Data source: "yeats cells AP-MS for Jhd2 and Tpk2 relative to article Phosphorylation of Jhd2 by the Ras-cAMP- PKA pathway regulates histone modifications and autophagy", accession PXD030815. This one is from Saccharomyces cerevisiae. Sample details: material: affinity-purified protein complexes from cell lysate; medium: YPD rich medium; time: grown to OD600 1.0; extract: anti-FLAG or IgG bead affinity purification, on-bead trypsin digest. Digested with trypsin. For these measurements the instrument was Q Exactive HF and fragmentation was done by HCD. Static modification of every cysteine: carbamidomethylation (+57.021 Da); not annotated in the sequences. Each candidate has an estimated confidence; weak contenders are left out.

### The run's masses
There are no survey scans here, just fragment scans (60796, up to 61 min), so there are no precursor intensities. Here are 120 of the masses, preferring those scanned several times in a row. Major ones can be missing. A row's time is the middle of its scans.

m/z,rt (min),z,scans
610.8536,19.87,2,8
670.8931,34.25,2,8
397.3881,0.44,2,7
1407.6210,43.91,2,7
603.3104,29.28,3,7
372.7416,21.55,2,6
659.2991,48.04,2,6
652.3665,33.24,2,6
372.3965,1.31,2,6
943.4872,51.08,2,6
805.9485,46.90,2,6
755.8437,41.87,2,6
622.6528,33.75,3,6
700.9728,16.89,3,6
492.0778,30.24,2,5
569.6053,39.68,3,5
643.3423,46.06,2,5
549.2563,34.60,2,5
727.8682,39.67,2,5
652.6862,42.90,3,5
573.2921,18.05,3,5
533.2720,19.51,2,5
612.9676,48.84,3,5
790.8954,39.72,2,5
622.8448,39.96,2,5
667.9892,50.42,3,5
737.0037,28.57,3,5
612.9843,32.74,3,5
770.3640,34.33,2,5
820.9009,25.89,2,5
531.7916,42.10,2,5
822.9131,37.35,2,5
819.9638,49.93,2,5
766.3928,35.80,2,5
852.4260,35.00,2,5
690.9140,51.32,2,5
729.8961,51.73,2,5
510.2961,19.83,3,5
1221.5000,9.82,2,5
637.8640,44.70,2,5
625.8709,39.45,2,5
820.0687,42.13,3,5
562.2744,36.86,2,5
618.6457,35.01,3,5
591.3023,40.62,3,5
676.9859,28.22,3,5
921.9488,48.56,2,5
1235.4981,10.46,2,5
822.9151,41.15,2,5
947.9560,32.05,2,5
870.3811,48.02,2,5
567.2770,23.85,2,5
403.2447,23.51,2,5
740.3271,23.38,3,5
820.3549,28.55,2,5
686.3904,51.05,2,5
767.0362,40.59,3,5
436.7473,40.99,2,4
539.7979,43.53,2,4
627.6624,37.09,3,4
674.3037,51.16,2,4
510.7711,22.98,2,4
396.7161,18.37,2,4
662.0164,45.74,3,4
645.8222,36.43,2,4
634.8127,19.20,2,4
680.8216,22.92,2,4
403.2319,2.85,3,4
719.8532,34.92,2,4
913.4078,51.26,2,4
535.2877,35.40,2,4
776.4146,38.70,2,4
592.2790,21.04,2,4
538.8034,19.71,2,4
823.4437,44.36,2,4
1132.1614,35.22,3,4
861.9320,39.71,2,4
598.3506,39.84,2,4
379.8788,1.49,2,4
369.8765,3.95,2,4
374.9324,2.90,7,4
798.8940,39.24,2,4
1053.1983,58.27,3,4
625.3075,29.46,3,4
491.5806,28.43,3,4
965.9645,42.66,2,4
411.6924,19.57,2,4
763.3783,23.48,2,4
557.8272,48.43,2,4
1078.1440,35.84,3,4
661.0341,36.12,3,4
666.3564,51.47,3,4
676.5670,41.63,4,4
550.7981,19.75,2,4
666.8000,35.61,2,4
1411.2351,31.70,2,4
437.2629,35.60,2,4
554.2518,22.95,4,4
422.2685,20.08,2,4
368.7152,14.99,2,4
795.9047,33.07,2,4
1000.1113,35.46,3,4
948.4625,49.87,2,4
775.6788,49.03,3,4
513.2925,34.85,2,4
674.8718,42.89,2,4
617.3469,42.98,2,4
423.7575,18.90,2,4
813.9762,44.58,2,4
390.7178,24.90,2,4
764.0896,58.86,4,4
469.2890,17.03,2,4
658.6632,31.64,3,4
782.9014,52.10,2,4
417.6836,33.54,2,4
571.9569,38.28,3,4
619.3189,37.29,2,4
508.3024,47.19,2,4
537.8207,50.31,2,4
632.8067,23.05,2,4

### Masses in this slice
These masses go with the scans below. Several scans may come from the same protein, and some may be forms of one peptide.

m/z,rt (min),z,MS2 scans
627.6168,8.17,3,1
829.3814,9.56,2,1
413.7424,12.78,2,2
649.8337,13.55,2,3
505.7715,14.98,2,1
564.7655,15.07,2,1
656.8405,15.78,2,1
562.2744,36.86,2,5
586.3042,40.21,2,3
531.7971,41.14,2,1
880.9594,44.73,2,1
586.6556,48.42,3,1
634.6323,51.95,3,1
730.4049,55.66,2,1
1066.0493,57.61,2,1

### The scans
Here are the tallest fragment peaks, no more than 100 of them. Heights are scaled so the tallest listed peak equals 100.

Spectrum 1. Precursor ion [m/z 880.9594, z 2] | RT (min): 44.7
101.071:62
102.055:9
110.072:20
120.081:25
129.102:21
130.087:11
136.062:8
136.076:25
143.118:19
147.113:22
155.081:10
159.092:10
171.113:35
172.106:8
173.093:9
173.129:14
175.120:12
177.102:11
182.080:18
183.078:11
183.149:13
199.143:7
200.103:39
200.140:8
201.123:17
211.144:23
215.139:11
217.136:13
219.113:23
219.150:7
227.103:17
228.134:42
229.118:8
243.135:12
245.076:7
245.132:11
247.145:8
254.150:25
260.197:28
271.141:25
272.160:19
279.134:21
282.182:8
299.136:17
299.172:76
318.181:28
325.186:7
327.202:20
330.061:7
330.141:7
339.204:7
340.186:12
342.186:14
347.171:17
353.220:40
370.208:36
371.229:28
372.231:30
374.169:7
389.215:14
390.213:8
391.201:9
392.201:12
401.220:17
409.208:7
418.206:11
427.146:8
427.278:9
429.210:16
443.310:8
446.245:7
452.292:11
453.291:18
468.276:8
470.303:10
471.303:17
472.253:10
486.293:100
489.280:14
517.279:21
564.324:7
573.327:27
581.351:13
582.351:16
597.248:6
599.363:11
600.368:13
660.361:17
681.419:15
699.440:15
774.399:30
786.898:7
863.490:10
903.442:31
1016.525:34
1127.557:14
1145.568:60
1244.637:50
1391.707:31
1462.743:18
Labelled peaks: 147.11 (y1 +K); 260.20 (y2 +L); 486.29 (y4 +PE); 573.33 (y5 +S); 660.36 (y6 +S); 774.40 (y7 +N); 903.44 (y8 +E); 1016.53 (y9 +L); 1145.57 (y10 +E); 1244.64 (y11 +V); 1391.71 (y12 +F); 1462.74 (y13 +A); 171.11 (b2 +VA); 299.17 (b3 +Q); 370.21 (b4 +A); 517.28 (b5 +F); 129.10 (y1-H2O); 130.09 (y1-NH3); 371.23 (y3-H2O); 1127.56 (y10-H2O); 786.90 (y14-H2O^2); 143.12 (a2); 489.28 (a5); 271.14 (internal AQA); 318.18 (internal AFV); 340.19 (internal PEL); 347.17 (internal QAF); 418.21 (internal AQAF); 101.07 (imm(Q)); 102.06 (imm(E)); 120.08 (imm(F))
Hits: {"VAQAFVELENSSPELK": 0.99}
From: Small ribosomal subunit protein eS7A (RPS7A, P26786)

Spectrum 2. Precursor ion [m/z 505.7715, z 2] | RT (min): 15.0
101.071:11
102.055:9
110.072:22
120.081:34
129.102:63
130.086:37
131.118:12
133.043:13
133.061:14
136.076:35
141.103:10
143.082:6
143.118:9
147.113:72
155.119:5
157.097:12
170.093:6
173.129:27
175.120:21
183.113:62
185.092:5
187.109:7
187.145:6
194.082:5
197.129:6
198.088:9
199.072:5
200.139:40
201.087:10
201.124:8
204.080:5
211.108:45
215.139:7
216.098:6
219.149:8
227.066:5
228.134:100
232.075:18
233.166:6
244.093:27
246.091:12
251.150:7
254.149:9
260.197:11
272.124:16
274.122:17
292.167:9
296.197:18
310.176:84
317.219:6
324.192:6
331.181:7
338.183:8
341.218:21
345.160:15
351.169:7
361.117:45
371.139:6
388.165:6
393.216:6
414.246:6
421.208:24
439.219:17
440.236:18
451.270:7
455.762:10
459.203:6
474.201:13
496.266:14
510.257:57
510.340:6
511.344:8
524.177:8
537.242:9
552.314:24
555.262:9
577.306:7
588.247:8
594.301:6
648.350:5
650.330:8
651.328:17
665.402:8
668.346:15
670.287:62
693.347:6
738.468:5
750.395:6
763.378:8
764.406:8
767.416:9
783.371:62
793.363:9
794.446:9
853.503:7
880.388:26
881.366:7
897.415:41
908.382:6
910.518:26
Labelled peaks: 175.12 (y1 +R); 338.18 (y2 +Y); 451.27 (y3 +L); 552.31 (y4 +T); 665.40 (y5 +I); 794.45 (y6 +E); 216.10 (b2 +QS); 198.09 (b2-H2O); 199.07 (b2-NH3); 101.07 (a1); 496.27 (precursor-H2O^2); 102.06 (imm(E)); 136.08 (imm(Y))
Hits: {"QSEITLYR picked at isotope +1": 0.85}
From: Carboxypeptidase Y-deficient protein 8 (PEP8, P40335)

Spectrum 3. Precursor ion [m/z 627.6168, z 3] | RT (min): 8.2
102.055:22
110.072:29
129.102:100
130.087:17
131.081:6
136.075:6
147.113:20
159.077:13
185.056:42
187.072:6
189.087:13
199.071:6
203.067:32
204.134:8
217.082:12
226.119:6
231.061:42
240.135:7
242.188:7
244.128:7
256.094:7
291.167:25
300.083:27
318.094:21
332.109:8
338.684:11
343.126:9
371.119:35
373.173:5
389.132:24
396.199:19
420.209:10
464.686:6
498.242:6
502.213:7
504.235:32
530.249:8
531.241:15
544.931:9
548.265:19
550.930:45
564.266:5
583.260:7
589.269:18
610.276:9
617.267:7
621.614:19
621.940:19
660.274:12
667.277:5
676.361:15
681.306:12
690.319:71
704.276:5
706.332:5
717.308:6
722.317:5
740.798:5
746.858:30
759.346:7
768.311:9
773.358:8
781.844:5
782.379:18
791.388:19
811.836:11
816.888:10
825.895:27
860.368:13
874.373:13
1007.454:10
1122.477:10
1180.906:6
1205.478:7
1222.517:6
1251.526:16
Labelled peaks: 147.11 (y1 +K); 204.13 (y2 +G); 291.17 (y3 +S); 420.21 (y4 +E); 548.27 (y5 +Q); 676.36 (y6 +K); 338.68 (y6^2); 791.39 (y7 +D); 396.20 (y7^2); 1007.45 (y9 +SE); 504.24 (y9^2); 1122.48 (y10 +D); 1251.53 (y11 +E); 690.32 (y12^2 +K); 746.86 (y13^2 +I); 782.38 (y14^2 +A); 825.90 (y15^2 +S); 550.93 (y15^3); 589.27 (y16^3 +D); 231.06 (b2 +DD); 318.09 (b3 +S); 389.13 (b4 +A); 502.21 (b5 +I); 759.35 (b7 +KE); 874.37 (b8 +D); 1205.48 (b11 +SED); 129.10 (y1-H2O); 130.09 (y1-NH3); 530.25 (y5-H2O); 531.24 (y5-NH3); 617.27 (y11-H2O^2); 681.31 (y12-H2O^2); 816.89 (y15-H2O^2); 300.08 (b3-H2O); 371.12 (b4-H2O); 722.32 (b13-H2O^2); 203.07 (a2); 621.61 (precursor-H2O^3); 621.94 (precursor-NH3^3); 131.08 (internal SA-CO); 159.08 (internal SA); 189.09 (internal SE-CO); 199.07 (internal SE-H2O); 217.08 (internal SE); 242.19 (internal IK); 244.13 (internal DK); 332.11 (internal EDS); 373.17 (internal KED); 102.06 (imm(E))
Hits: {"DDSAIKEDSEDKQESGK": 0.99}
From: V-type ATPase assembly factor PKR1 (PKR1, Q03880)

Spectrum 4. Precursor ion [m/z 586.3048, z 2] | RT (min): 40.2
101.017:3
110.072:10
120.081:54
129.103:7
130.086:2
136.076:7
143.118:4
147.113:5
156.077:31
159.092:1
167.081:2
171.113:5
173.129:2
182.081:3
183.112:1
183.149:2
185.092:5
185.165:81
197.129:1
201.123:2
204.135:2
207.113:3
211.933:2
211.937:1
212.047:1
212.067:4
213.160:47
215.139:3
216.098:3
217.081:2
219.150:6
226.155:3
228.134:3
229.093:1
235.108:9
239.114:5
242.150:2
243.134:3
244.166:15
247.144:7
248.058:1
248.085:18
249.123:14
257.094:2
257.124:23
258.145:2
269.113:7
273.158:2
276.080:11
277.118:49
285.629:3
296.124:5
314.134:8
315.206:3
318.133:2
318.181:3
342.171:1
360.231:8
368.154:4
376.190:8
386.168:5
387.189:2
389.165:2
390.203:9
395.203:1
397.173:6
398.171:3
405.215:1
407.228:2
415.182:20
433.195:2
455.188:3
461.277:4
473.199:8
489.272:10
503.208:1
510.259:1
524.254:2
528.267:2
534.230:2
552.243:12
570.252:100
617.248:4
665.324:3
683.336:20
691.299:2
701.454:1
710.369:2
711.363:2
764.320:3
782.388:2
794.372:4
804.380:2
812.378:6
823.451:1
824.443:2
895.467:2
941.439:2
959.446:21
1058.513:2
Labelled peaks: 156.08 (y1 +H); 257.12 (y2 +T); 386.17 (y3 +E); 473.20 (y4 +S); 570.25 (y5 +P); 285.63 (y5^2); 683.34 (y6 +I); 342.17 (y6^2); 812.38 (y7 +E); 959.45 (y8 +F); 1058.51 (y9 +V); 213.16 (b2 +IV); 360.23 (b3 +F); 489.27 (b4 +E); 239.11 (y2-H2O); 368.15 (y3-H2O); 455.19 (y4-H2O); 552.24 (y5-H2O); 665.32 (y6-H2O); 794.37 (y7-H2O); 941.44 (y8-H2O); 185.17 (a2); 461.28 (a4); 167.08 (internal PS-H2O); 185.09 (internal PS); 215.14 (internal EI-CO); 217.08 (internal SE); 219.15 (internal VF-CO); 243.13 (internal EI); 247.14 (internal VF); 249.12 (internal FE-CO); 277.12 (internal FE); 296.12 (internal PSE-H2O); 314.13 (internal PSE); 376.19 (internal VFE); 390.20 (internal FEI); 415.18 (internal PSET); 110.07 (imm(H)); 120.08 (imm(F))
Hits: {"IVFEIPSETH": 0.99}
From: Small ribosomal subunit protein eS7A (RPS7A, P26786)

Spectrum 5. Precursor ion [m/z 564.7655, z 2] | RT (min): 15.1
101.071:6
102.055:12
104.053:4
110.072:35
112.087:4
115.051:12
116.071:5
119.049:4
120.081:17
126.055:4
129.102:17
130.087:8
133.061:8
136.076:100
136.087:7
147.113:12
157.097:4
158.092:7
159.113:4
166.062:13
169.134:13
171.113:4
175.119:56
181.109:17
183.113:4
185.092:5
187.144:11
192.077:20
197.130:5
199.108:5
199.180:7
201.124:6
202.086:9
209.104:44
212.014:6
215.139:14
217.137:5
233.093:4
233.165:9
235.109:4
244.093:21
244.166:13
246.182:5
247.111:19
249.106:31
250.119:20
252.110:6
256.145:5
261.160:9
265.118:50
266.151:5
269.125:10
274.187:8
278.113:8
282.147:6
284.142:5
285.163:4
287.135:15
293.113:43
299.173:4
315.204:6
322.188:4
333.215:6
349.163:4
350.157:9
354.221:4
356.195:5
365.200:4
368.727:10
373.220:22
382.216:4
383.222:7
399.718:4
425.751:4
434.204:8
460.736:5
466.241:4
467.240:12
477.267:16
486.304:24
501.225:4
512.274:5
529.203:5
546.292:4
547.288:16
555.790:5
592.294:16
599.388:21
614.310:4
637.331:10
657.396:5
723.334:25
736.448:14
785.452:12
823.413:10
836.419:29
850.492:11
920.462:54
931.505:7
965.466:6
Labelled peaks: 147.11 (y1 +K); 246.18 (y2 +V); 333.22 (y3 +S); 477.27 (y5 +GS); 592.29 (y6 +D); 723.33 (y7 +M); 836.42 (y8 +I); 965.47 (y9 +E); 293.11 (b2 +YE); 129.10 (y1-H2O); 130.09 (y1-NH3); 315.20 (y3-H2O); 265.12 (a2); 102.06 (imm(E)); 104.05 (imm(M)); 136.08 (imm(Y))
Hits: {"YEIMDGSSVK": 0.99}
From: Carboxypeptidase Y-deficient protein 8 (PEP8, P40335)

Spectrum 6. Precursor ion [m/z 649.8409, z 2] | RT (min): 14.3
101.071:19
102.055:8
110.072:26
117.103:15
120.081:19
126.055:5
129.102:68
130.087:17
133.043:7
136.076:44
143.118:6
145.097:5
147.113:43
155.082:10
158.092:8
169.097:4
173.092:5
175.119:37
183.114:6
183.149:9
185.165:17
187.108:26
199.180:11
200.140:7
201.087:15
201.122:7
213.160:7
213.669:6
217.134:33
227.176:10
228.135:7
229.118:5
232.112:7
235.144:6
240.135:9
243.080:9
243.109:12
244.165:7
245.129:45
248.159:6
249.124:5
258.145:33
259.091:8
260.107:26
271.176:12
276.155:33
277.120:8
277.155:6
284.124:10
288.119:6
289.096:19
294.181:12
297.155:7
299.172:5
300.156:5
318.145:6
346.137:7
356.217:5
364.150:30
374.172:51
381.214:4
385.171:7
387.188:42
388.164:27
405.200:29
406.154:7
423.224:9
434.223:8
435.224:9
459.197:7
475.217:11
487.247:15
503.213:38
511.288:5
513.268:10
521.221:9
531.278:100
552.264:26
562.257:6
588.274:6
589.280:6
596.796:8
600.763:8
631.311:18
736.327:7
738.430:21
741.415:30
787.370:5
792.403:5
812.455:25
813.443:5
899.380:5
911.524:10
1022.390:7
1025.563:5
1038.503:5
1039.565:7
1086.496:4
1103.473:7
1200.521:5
Labelled peaks: 147.11 (y1 +K); 248.16 (y2 +T); 434.22 (y4 +GE); 531.28 (y5 +P); 741.42 (y7 +PI); 812.46 (y8 +A); 911.52 (y9 +V); 1039.57 (y10 +Q); 260.11 (b2 +VC); 388.16 (b3 +Q); 129.10 (y1-H2O); 130.09 (y1-NH3); 513.27 (y5-H2O); 511.29 (y10-H2O^2); 232.11 (a2); 284.12 (internal PGE); 288.12 (internal GET); 299.17 (internal QVA); 385.17 (internal PGET); 101.07 (imm(Q)); 102.06 (imm(E)); 133.04 (imm(C(cam)))
Hits: {"VCQVAPIPGETK": 0.99}
From: Nucleolar GTP-binding protein 2 (NOG2, P53742)

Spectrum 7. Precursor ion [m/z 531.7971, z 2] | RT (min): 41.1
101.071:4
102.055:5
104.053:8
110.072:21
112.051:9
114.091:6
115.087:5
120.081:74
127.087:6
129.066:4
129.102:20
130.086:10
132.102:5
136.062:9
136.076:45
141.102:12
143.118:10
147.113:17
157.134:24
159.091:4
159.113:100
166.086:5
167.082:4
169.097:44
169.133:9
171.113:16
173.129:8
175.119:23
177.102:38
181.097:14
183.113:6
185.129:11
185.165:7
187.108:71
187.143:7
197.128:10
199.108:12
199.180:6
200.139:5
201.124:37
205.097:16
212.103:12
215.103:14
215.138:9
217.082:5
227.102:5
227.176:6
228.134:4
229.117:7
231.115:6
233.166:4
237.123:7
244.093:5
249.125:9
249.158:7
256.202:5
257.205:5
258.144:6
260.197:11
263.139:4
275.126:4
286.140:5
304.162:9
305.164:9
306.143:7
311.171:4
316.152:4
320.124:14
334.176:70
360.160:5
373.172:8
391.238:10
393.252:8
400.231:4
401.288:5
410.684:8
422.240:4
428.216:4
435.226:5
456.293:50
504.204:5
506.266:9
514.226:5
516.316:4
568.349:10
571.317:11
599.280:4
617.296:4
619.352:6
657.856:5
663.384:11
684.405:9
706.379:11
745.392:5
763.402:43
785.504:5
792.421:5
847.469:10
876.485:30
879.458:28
Labelled peaks: 147.11 (y1 +K); 260.20 (y2 +L); 391.24 (y3 +M); 506.27 (y4 +D); 619.35 (y5 +I); 706.38 (y6 +S); 763.40 (y7 +G); 876.49 (y8 +I); 187.11 (b2 +SV); 129.10 (y1-H2O); 130.09 (y1-NH3); 745.39 (y7-H2O); 169.10 (b2-H2O); 159.11 (a2); 258.14 (internal IGS); 316.15 (internal SID); 360.16 (internal IDM); 373.17 (internal GSID); 104.05 (imm(M))
Hits: {"SVIGSIDMLK": 0.99}
From: Carboxypeptidase Y-deficient protein 8 (PEP8, P40335)

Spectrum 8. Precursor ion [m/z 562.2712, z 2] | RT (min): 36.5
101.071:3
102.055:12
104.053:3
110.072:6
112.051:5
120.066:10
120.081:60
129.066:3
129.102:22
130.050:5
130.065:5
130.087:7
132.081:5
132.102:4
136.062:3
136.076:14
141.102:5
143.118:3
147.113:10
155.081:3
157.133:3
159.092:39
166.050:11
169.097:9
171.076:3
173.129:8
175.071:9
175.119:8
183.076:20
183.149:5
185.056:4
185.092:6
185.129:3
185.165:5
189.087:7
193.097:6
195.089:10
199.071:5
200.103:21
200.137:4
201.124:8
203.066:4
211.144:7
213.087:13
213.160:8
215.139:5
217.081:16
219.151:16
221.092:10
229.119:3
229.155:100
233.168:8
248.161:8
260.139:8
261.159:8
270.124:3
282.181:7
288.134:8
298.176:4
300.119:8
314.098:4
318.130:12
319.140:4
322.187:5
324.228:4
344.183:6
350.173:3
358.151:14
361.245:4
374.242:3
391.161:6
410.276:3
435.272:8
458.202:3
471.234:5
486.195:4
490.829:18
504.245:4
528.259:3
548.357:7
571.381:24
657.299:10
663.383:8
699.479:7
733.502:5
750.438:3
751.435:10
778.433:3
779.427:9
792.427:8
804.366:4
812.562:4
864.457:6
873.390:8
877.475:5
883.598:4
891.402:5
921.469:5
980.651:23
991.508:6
Labelled peaks: 175.12 (y1 +R); 322.19 (y2 +F); 435.27 (y3 +L); 548.36 (y4 +I); 663.38 (y5 +D); 792.43 (y6 +E); 921.47 (y7 +E); 203.07 (b2 +DS); 185.06 (b2-H2O); 314.10 (b3-H2O); 175.07 (a2); 102.06 (imm(E)); 120.08 (imm(F))
Hits: {"DSEEDILFR": 0.90}
From: Nucleolar GTP-binding protein 2 (NOG2, P53742)

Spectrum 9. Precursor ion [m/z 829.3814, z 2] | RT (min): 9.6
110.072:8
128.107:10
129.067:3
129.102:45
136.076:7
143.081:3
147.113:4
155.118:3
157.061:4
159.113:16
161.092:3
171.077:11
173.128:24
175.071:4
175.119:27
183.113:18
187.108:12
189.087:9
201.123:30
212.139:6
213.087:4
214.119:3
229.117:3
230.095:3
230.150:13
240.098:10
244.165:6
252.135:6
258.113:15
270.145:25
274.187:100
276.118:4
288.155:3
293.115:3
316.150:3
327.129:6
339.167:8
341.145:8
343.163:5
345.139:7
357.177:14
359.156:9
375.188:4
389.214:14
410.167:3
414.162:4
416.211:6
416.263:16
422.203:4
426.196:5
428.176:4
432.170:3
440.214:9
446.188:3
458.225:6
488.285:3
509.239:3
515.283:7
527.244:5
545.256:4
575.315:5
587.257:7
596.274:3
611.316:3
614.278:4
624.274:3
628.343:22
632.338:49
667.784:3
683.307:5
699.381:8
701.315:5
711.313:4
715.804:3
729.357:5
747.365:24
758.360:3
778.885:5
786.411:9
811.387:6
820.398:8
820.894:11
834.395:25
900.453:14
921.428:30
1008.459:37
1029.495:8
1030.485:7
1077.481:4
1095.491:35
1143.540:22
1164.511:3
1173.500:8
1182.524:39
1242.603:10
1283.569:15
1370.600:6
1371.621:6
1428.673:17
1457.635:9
Labelled peaks: 175.12 (y1 +R); 274.19 (y2 +V); 389.21 (y3 +D); 488.29 (y4 +V); 575.32 (y5 +S); 632.34 (y6 +G); 747.37 (y7 +N(+0.98)); 834.40 (y8 +S); 921.43 (y9 +S); 1008.46 (y10 +S); 1095.49 (y11 +S); 1182.52 (y12 +S); 1283.57 (y13 +T); 1370.60 (y14 +S); 1457.64 (y15 +S); 201.12 (b2 +VT); 288.16 (b3 +S); 375.19 (b4 +S); 729.36 (y7-H2O); 1077.48 (y11-H2O); 1164.51 (y12-H2O); 183.11 (b2-H2O); 270.15 (b3-H2O); 357.18 (b4-H2O); 458.23 (b5-H2O); 545.26 (b6-H2O); 173.13 (a2); 157.06 (internal SS-H2O); 159.11 (internal SV-CO); 161.09 (internal TS-CO); 171.08 (internal TS-H2O); 175.07 (internal SS); 187.11 (internal SV); 189.09 (internal TS); 276.12 (internal TSS); 359.16 (internal N(+0.98)GSV)
Hits: {"VTSSTSSSSSN(+0.98)GSVDVR": 0.99}
From: Carboxypeptidase Y-deficient protein 8 (PEP8, P40335)

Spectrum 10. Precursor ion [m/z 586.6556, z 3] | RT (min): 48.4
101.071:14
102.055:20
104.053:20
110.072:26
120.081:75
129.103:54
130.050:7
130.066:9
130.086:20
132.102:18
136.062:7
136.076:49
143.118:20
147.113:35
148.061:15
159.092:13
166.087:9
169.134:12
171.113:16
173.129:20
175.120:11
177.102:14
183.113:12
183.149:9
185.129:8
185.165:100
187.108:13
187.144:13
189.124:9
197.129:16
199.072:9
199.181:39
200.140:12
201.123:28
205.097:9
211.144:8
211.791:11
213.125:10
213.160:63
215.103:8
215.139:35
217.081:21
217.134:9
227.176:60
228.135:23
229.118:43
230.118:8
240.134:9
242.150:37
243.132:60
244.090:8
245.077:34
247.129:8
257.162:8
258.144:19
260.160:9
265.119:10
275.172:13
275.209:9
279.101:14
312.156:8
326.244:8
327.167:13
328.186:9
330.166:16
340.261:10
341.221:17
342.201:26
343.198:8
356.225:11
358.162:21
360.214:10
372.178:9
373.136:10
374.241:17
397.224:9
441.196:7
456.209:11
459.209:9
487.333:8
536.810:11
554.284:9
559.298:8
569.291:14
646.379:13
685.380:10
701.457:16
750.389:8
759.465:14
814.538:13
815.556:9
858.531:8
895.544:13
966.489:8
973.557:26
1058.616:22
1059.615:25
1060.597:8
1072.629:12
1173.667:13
Labelled peaks: 147.11 (y1 +K); 275.21 (y2 +K); 646.38 (y5 +EEL); 759.47 (y6 +I); 858.53 (y7 +V); 973.56 (y8 +D); 1072.63 (y9 +V); 536.81 (y9^2); 1173.67 (y10 +T); 213.16 (b2 +VL); 328.19 (b3 +D); 129.10 (y1-H2O); 130.09 (y1-NH3); 185.17 (a2); 102.06 (imm(E))
Hits: {"VLDEGATVDVIEELKK": 0.99}
From: tRNA pseudouridine synthase 4 (PUS4, P48567)

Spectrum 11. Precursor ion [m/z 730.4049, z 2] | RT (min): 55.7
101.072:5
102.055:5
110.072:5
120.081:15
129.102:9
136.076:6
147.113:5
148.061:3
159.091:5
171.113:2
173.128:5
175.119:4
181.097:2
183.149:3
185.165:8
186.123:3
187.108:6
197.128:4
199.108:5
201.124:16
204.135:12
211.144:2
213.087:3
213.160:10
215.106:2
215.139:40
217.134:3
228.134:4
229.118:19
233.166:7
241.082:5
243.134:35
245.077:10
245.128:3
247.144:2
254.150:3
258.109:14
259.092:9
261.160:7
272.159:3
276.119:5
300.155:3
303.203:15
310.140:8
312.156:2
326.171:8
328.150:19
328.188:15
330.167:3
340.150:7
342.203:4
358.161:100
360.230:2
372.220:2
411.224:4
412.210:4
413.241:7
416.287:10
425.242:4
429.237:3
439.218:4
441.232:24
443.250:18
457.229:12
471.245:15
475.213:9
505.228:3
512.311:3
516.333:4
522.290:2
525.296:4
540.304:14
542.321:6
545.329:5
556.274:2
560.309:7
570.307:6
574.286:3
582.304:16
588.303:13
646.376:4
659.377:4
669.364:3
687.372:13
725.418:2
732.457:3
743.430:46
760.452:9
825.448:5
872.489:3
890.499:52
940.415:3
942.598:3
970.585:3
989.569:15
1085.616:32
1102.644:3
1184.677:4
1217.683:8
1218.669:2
Labelled peaks: 147.11 (y1 +K); 204.14 (y2 +G); 303.20 (y3 +V); 416.29 (y4 +I); 545.33 (y5 +E); 646.38 (y6 +T); 743.43 (y7 +P); 372.22 (y7^2); 890.50 (y8 +F); 989.57 (y9 +V); 1102.64 (y10 +L); 1217.68 (y11 +D); 243.13 (b2 +LE); 358.16 (b3 +D); 471.25 (b4 +L); 129.10 (y1-H2O); 186.12 (y2-H2O); 187.11 (y2-NH3); 725.42 (y7-H2O); 872.49 (y8-H2O); 1085.62 (y10-NH3); 340.15 (b3-H2O); 215.14 (a2); 330.17 (a3); 443.25 (a4); 171.11 (internal PT-CO); 181.10 (internal PT-H2O); 185.17 (internal LV-CO); 199.11 (internal PT); 201.12 (internal DL-CO); 213.16 (internal LV); 217.13 (internal FP-CO); 229.12 (internal DL); 245.08 (internal ED); 245.13 (internal FP); 247.14 (internal VF); 310.14 (internal PTE-H2O); 328.15 (internal PTE); 328.19 (internal DLV); 342.20 (internal EIV); 360.23 (internal LVF); 441.23 (internal PTEI); 457.23 (internal EDLV); 540.30 (internal PTEIV); 102.06 (imm(E)); 120.08 (imm(F))
Hits: {"LEDLVFPTEIVGK": 0.99}
From: Small ribosomal subunit protein eS7A (RPS7A, P26786)

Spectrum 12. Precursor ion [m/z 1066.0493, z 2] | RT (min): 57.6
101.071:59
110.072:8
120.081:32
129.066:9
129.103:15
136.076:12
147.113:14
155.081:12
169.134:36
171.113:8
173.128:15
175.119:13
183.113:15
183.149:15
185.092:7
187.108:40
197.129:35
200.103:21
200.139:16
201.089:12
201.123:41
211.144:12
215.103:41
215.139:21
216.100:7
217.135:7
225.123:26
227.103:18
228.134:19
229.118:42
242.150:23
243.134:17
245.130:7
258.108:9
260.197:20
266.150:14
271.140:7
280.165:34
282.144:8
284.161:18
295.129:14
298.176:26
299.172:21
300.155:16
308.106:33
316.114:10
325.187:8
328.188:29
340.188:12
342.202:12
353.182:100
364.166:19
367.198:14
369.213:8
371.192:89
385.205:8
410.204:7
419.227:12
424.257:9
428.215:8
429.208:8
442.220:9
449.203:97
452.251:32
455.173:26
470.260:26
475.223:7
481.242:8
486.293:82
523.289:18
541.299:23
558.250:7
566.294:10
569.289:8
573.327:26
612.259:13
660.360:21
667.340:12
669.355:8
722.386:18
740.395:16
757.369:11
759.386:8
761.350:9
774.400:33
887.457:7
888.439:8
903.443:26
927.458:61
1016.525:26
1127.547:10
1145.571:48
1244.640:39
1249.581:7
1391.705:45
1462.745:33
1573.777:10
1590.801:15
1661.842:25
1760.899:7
Against scan 1, this peptide measures about 370.18 Da heavier. Shared peaks include that scan's y6, y7, y8, y9, y10, y11, y12 and y13. Shifted by that mass: scan 1's b2 to 541.30 (b5 here), b3 to 669.36 (b6 here), b4 to 740.40 (b7 here), b5 to 887.46 (b8 here).
Labelled peaks: 147.11 (y1 +K); 260.20 (y2 +L); 486.29 (y4 +PE); 573.33 (y5 +S); 660.36 (y6 +S); 774.40 (y7 +N); 903.44 (y8 +E); 1016.53 (y9 +L); 1145.57 (y10 +E); 1244.64 (y11 +V); 1391.71 (y12 +F); 1462.75 (y13 +A); 1590.80 (y14 +Q); 1661.84 (y15 +A); 1760.90 (y16 +V); 243.13 (b2 +EL); 371.19 (b3 +Q); 470.26 (b4 +V); 541.30 (b5 +A); 669.36 (b6 +Q); 740.40 (b7 +A); 887.46 (b8 +F); 129.10 (y1-H2O); 757.37 (y7-NH3); 1573.78 (y14-NH3); 225.12 (b2-H2O); 353.18 (b3-H2O); 452.25 (b4-H2O); 523.29 (b5-H2O); 722.39 (b7-H2O); 215.14 (a2); 171.11 (internal VA); 185.09 (internal SP); 200.10 (internal AQ); 200.14 (internal QV-CO); 201.12 (internal VE-CO); 227.10 (internal PE); 228.13 (internal QV); 229.12 (internal VE); 242.15 (internal LQ); 271.14 (internal AQA); 299.17 (internal QVA); 340.19 (internal PEL); 342.20 (internal VEL); 101.07 (imm(Q)); 120.08 (imm(F))
Hits: {"ELQVAQAFVELENSSPELK": 0.99}
From: Small ribosomal subunit protein eS7A (RPS7A, P26786)

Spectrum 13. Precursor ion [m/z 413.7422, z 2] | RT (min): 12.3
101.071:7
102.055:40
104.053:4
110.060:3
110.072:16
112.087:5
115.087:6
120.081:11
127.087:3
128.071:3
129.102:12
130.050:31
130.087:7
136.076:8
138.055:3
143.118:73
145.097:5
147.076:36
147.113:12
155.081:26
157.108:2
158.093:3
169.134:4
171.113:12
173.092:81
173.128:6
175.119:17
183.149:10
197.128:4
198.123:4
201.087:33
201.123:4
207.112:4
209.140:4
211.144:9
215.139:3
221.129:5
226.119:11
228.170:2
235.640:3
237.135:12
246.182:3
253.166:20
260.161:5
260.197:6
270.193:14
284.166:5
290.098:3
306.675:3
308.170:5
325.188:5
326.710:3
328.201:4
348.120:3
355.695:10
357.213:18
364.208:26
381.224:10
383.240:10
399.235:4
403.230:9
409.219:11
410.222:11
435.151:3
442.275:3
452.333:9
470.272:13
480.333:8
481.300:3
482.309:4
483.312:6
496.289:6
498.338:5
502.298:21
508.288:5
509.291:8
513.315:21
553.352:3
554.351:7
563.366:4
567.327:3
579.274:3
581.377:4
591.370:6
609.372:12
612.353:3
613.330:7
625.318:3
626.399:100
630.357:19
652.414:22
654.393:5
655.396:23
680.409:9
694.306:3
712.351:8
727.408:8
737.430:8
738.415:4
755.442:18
Labelled peaks: 147.08 (y1 +Q); 260.16 (y2 +L); 357.21 (y3 +P); 513.32 (y4 +R); 626.40 (y5 +L); 755.44 (y6 +E); 201.09 (b2 +AE); 470.27 (b4 +LR); 235.64 (b4^2); 567.33 (b5 +P); 284.17 (b5^2); 680.41 (b6 +L); 130.05 (y1-NH3); 496.29 (y4-NH3); 609.37 (y5-NH3); 737.43 (y6-H2O); 738.42 (y6-NH3); 173.09 (a2); 442.28 (a4); 652.41 (a6); 381.22 (internal ELR-H2O); 399.24 (internal ELR); 101.07 (imm(Q)); 102.06 (imm(E)); 112.09 (imm(R-NH3))
Hits: {"AELRPLQ": 0.99}
From: Small ribosomal subunit protein eS7A (RPS7A, P26786)

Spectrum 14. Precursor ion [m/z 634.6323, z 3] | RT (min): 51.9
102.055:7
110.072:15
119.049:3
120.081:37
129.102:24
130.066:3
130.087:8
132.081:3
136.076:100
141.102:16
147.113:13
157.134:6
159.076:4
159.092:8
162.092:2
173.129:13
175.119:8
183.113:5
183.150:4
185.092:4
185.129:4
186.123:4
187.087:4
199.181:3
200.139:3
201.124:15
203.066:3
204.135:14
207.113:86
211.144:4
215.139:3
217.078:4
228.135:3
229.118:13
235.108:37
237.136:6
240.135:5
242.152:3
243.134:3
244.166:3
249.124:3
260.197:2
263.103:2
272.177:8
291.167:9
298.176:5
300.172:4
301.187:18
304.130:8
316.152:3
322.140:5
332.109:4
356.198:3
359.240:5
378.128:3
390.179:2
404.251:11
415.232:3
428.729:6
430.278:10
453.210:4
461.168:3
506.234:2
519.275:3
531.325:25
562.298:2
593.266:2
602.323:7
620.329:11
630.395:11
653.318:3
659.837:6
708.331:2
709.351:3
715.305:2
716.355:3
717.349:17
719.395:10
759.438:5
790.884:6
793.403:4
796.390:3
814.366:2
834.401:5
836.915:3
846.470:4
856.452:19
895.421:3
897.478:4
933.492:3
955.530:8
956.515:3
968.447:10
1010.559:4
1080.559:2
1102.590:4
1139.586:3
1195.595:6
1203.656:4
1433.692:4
Labelled peaks: -
Hits: unidentified

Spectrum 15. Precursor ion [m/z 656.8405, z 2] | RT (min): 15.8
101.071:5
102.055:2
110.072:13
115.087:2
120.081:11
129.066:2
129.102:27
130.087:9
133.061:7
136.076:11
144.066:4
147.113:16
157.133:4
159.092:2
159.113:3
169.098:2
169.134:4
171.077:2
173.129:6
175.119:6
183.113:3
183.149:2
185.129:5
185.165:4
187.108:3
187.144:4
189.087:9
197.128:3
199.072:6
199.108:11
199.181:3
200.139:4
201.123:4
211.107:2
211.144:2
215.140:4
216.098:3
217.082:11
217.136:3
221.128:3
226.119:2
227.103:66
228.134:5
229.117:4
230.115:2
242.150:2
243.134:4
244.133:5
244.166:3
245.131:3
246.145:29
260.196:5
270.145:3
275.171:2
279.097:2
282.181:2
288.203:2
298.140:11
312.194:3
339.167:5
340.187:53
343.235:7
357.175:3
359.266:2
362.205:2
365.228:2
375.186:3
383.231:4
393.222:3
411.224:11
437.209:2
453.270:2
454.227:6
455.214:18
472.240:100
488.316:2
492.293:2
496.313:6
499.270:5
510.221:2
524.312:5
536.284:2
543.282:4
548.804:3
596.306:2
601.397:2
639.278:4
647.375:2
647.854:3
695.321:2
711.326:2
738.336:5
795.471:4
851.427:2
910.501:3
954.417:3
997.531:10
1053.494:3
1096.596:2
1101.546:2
Labelled peaks: 147.11 (y1 +K); 260.20 (y2 +L); 359.27 (y3 +V); 601.40 (y5 +LE); 795.47 (y7 +GH); 910.50 (y8 +D); 997.53 (y9 +S); 499.27 (y9^2); 1096.60 (y10 +V); 548.80 (y10^2); 217.08 (b2 +DT); 954.42 (b9); 1053.49 (b10 +V); 129.10 (y1-H2O); 130.09 (y1-NH3); 199.07 (b2-H2O); 298.14 (b3-H2O); 189.09 (a2); 102.06 (imm(E)); 110.07 (imm(H))
Hits: {"DTVSDGHLEVLK": 0.99}
From: Myosin-2 (MYO2, P19524)

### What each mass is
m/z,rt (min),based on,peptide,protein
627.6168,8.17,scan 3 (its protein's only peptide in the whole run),DDSAIKEDSEDKQESGK,PKR1 (rests on one peptide)
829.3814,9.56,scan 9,VTSSTSSSSSN(+0.98)GSVDVR,PEP8
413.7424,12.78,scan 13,AELRPLQ,RPS7A
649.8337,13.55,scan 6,VCQVAPIPGETK,NOG2
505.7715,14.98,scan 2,QSEITLYR picked at isotope +1,PEP8
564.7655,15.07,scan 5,YEIMDGSSVK,PEP8
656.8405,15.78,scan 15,DTVSDGHLEVLK,MYO2
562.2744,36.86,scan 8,DSEEDILFR,NOG2
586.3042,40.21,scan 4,IVFEIPSETH,RPS7A
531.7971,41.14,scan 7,SVIGSIDMLK,PEP8
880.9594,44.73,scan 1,VAQAFVELENSSPELK,RPS7A
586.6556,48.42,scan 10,VLDEGATVDVIEELKK,PUS4
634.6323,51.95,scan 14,not assigned,-
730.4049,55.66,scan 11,LEDLVFPTEIVGK,RPS7A
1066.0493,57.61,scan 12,ELQVAQAFVELENSSPELK,RPS7A

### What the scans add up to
- Scans 1, 4, 11, 12 and 13: 5 peptides of Small ribosomal subunit protein eS7A (RPS7A, P26786). These scans cover residues 17-42, 126-138 and 181-190 of its 190 residues.
- Scans 2, 5, 7 and 9: 4 peptides of Carboxypeptidase Y-deficient protein 8 (PEP8, P40335). These scans cover residues 73-82, 94-110, 316-325 and 370-377 of its 379 residues.
- Scans 6 and 8: 2 peptides of Nucleolar GTP-binding protein 2 (NOG2, P53742). These scans cover residues 340-351 and 377-385 of its 486 residues.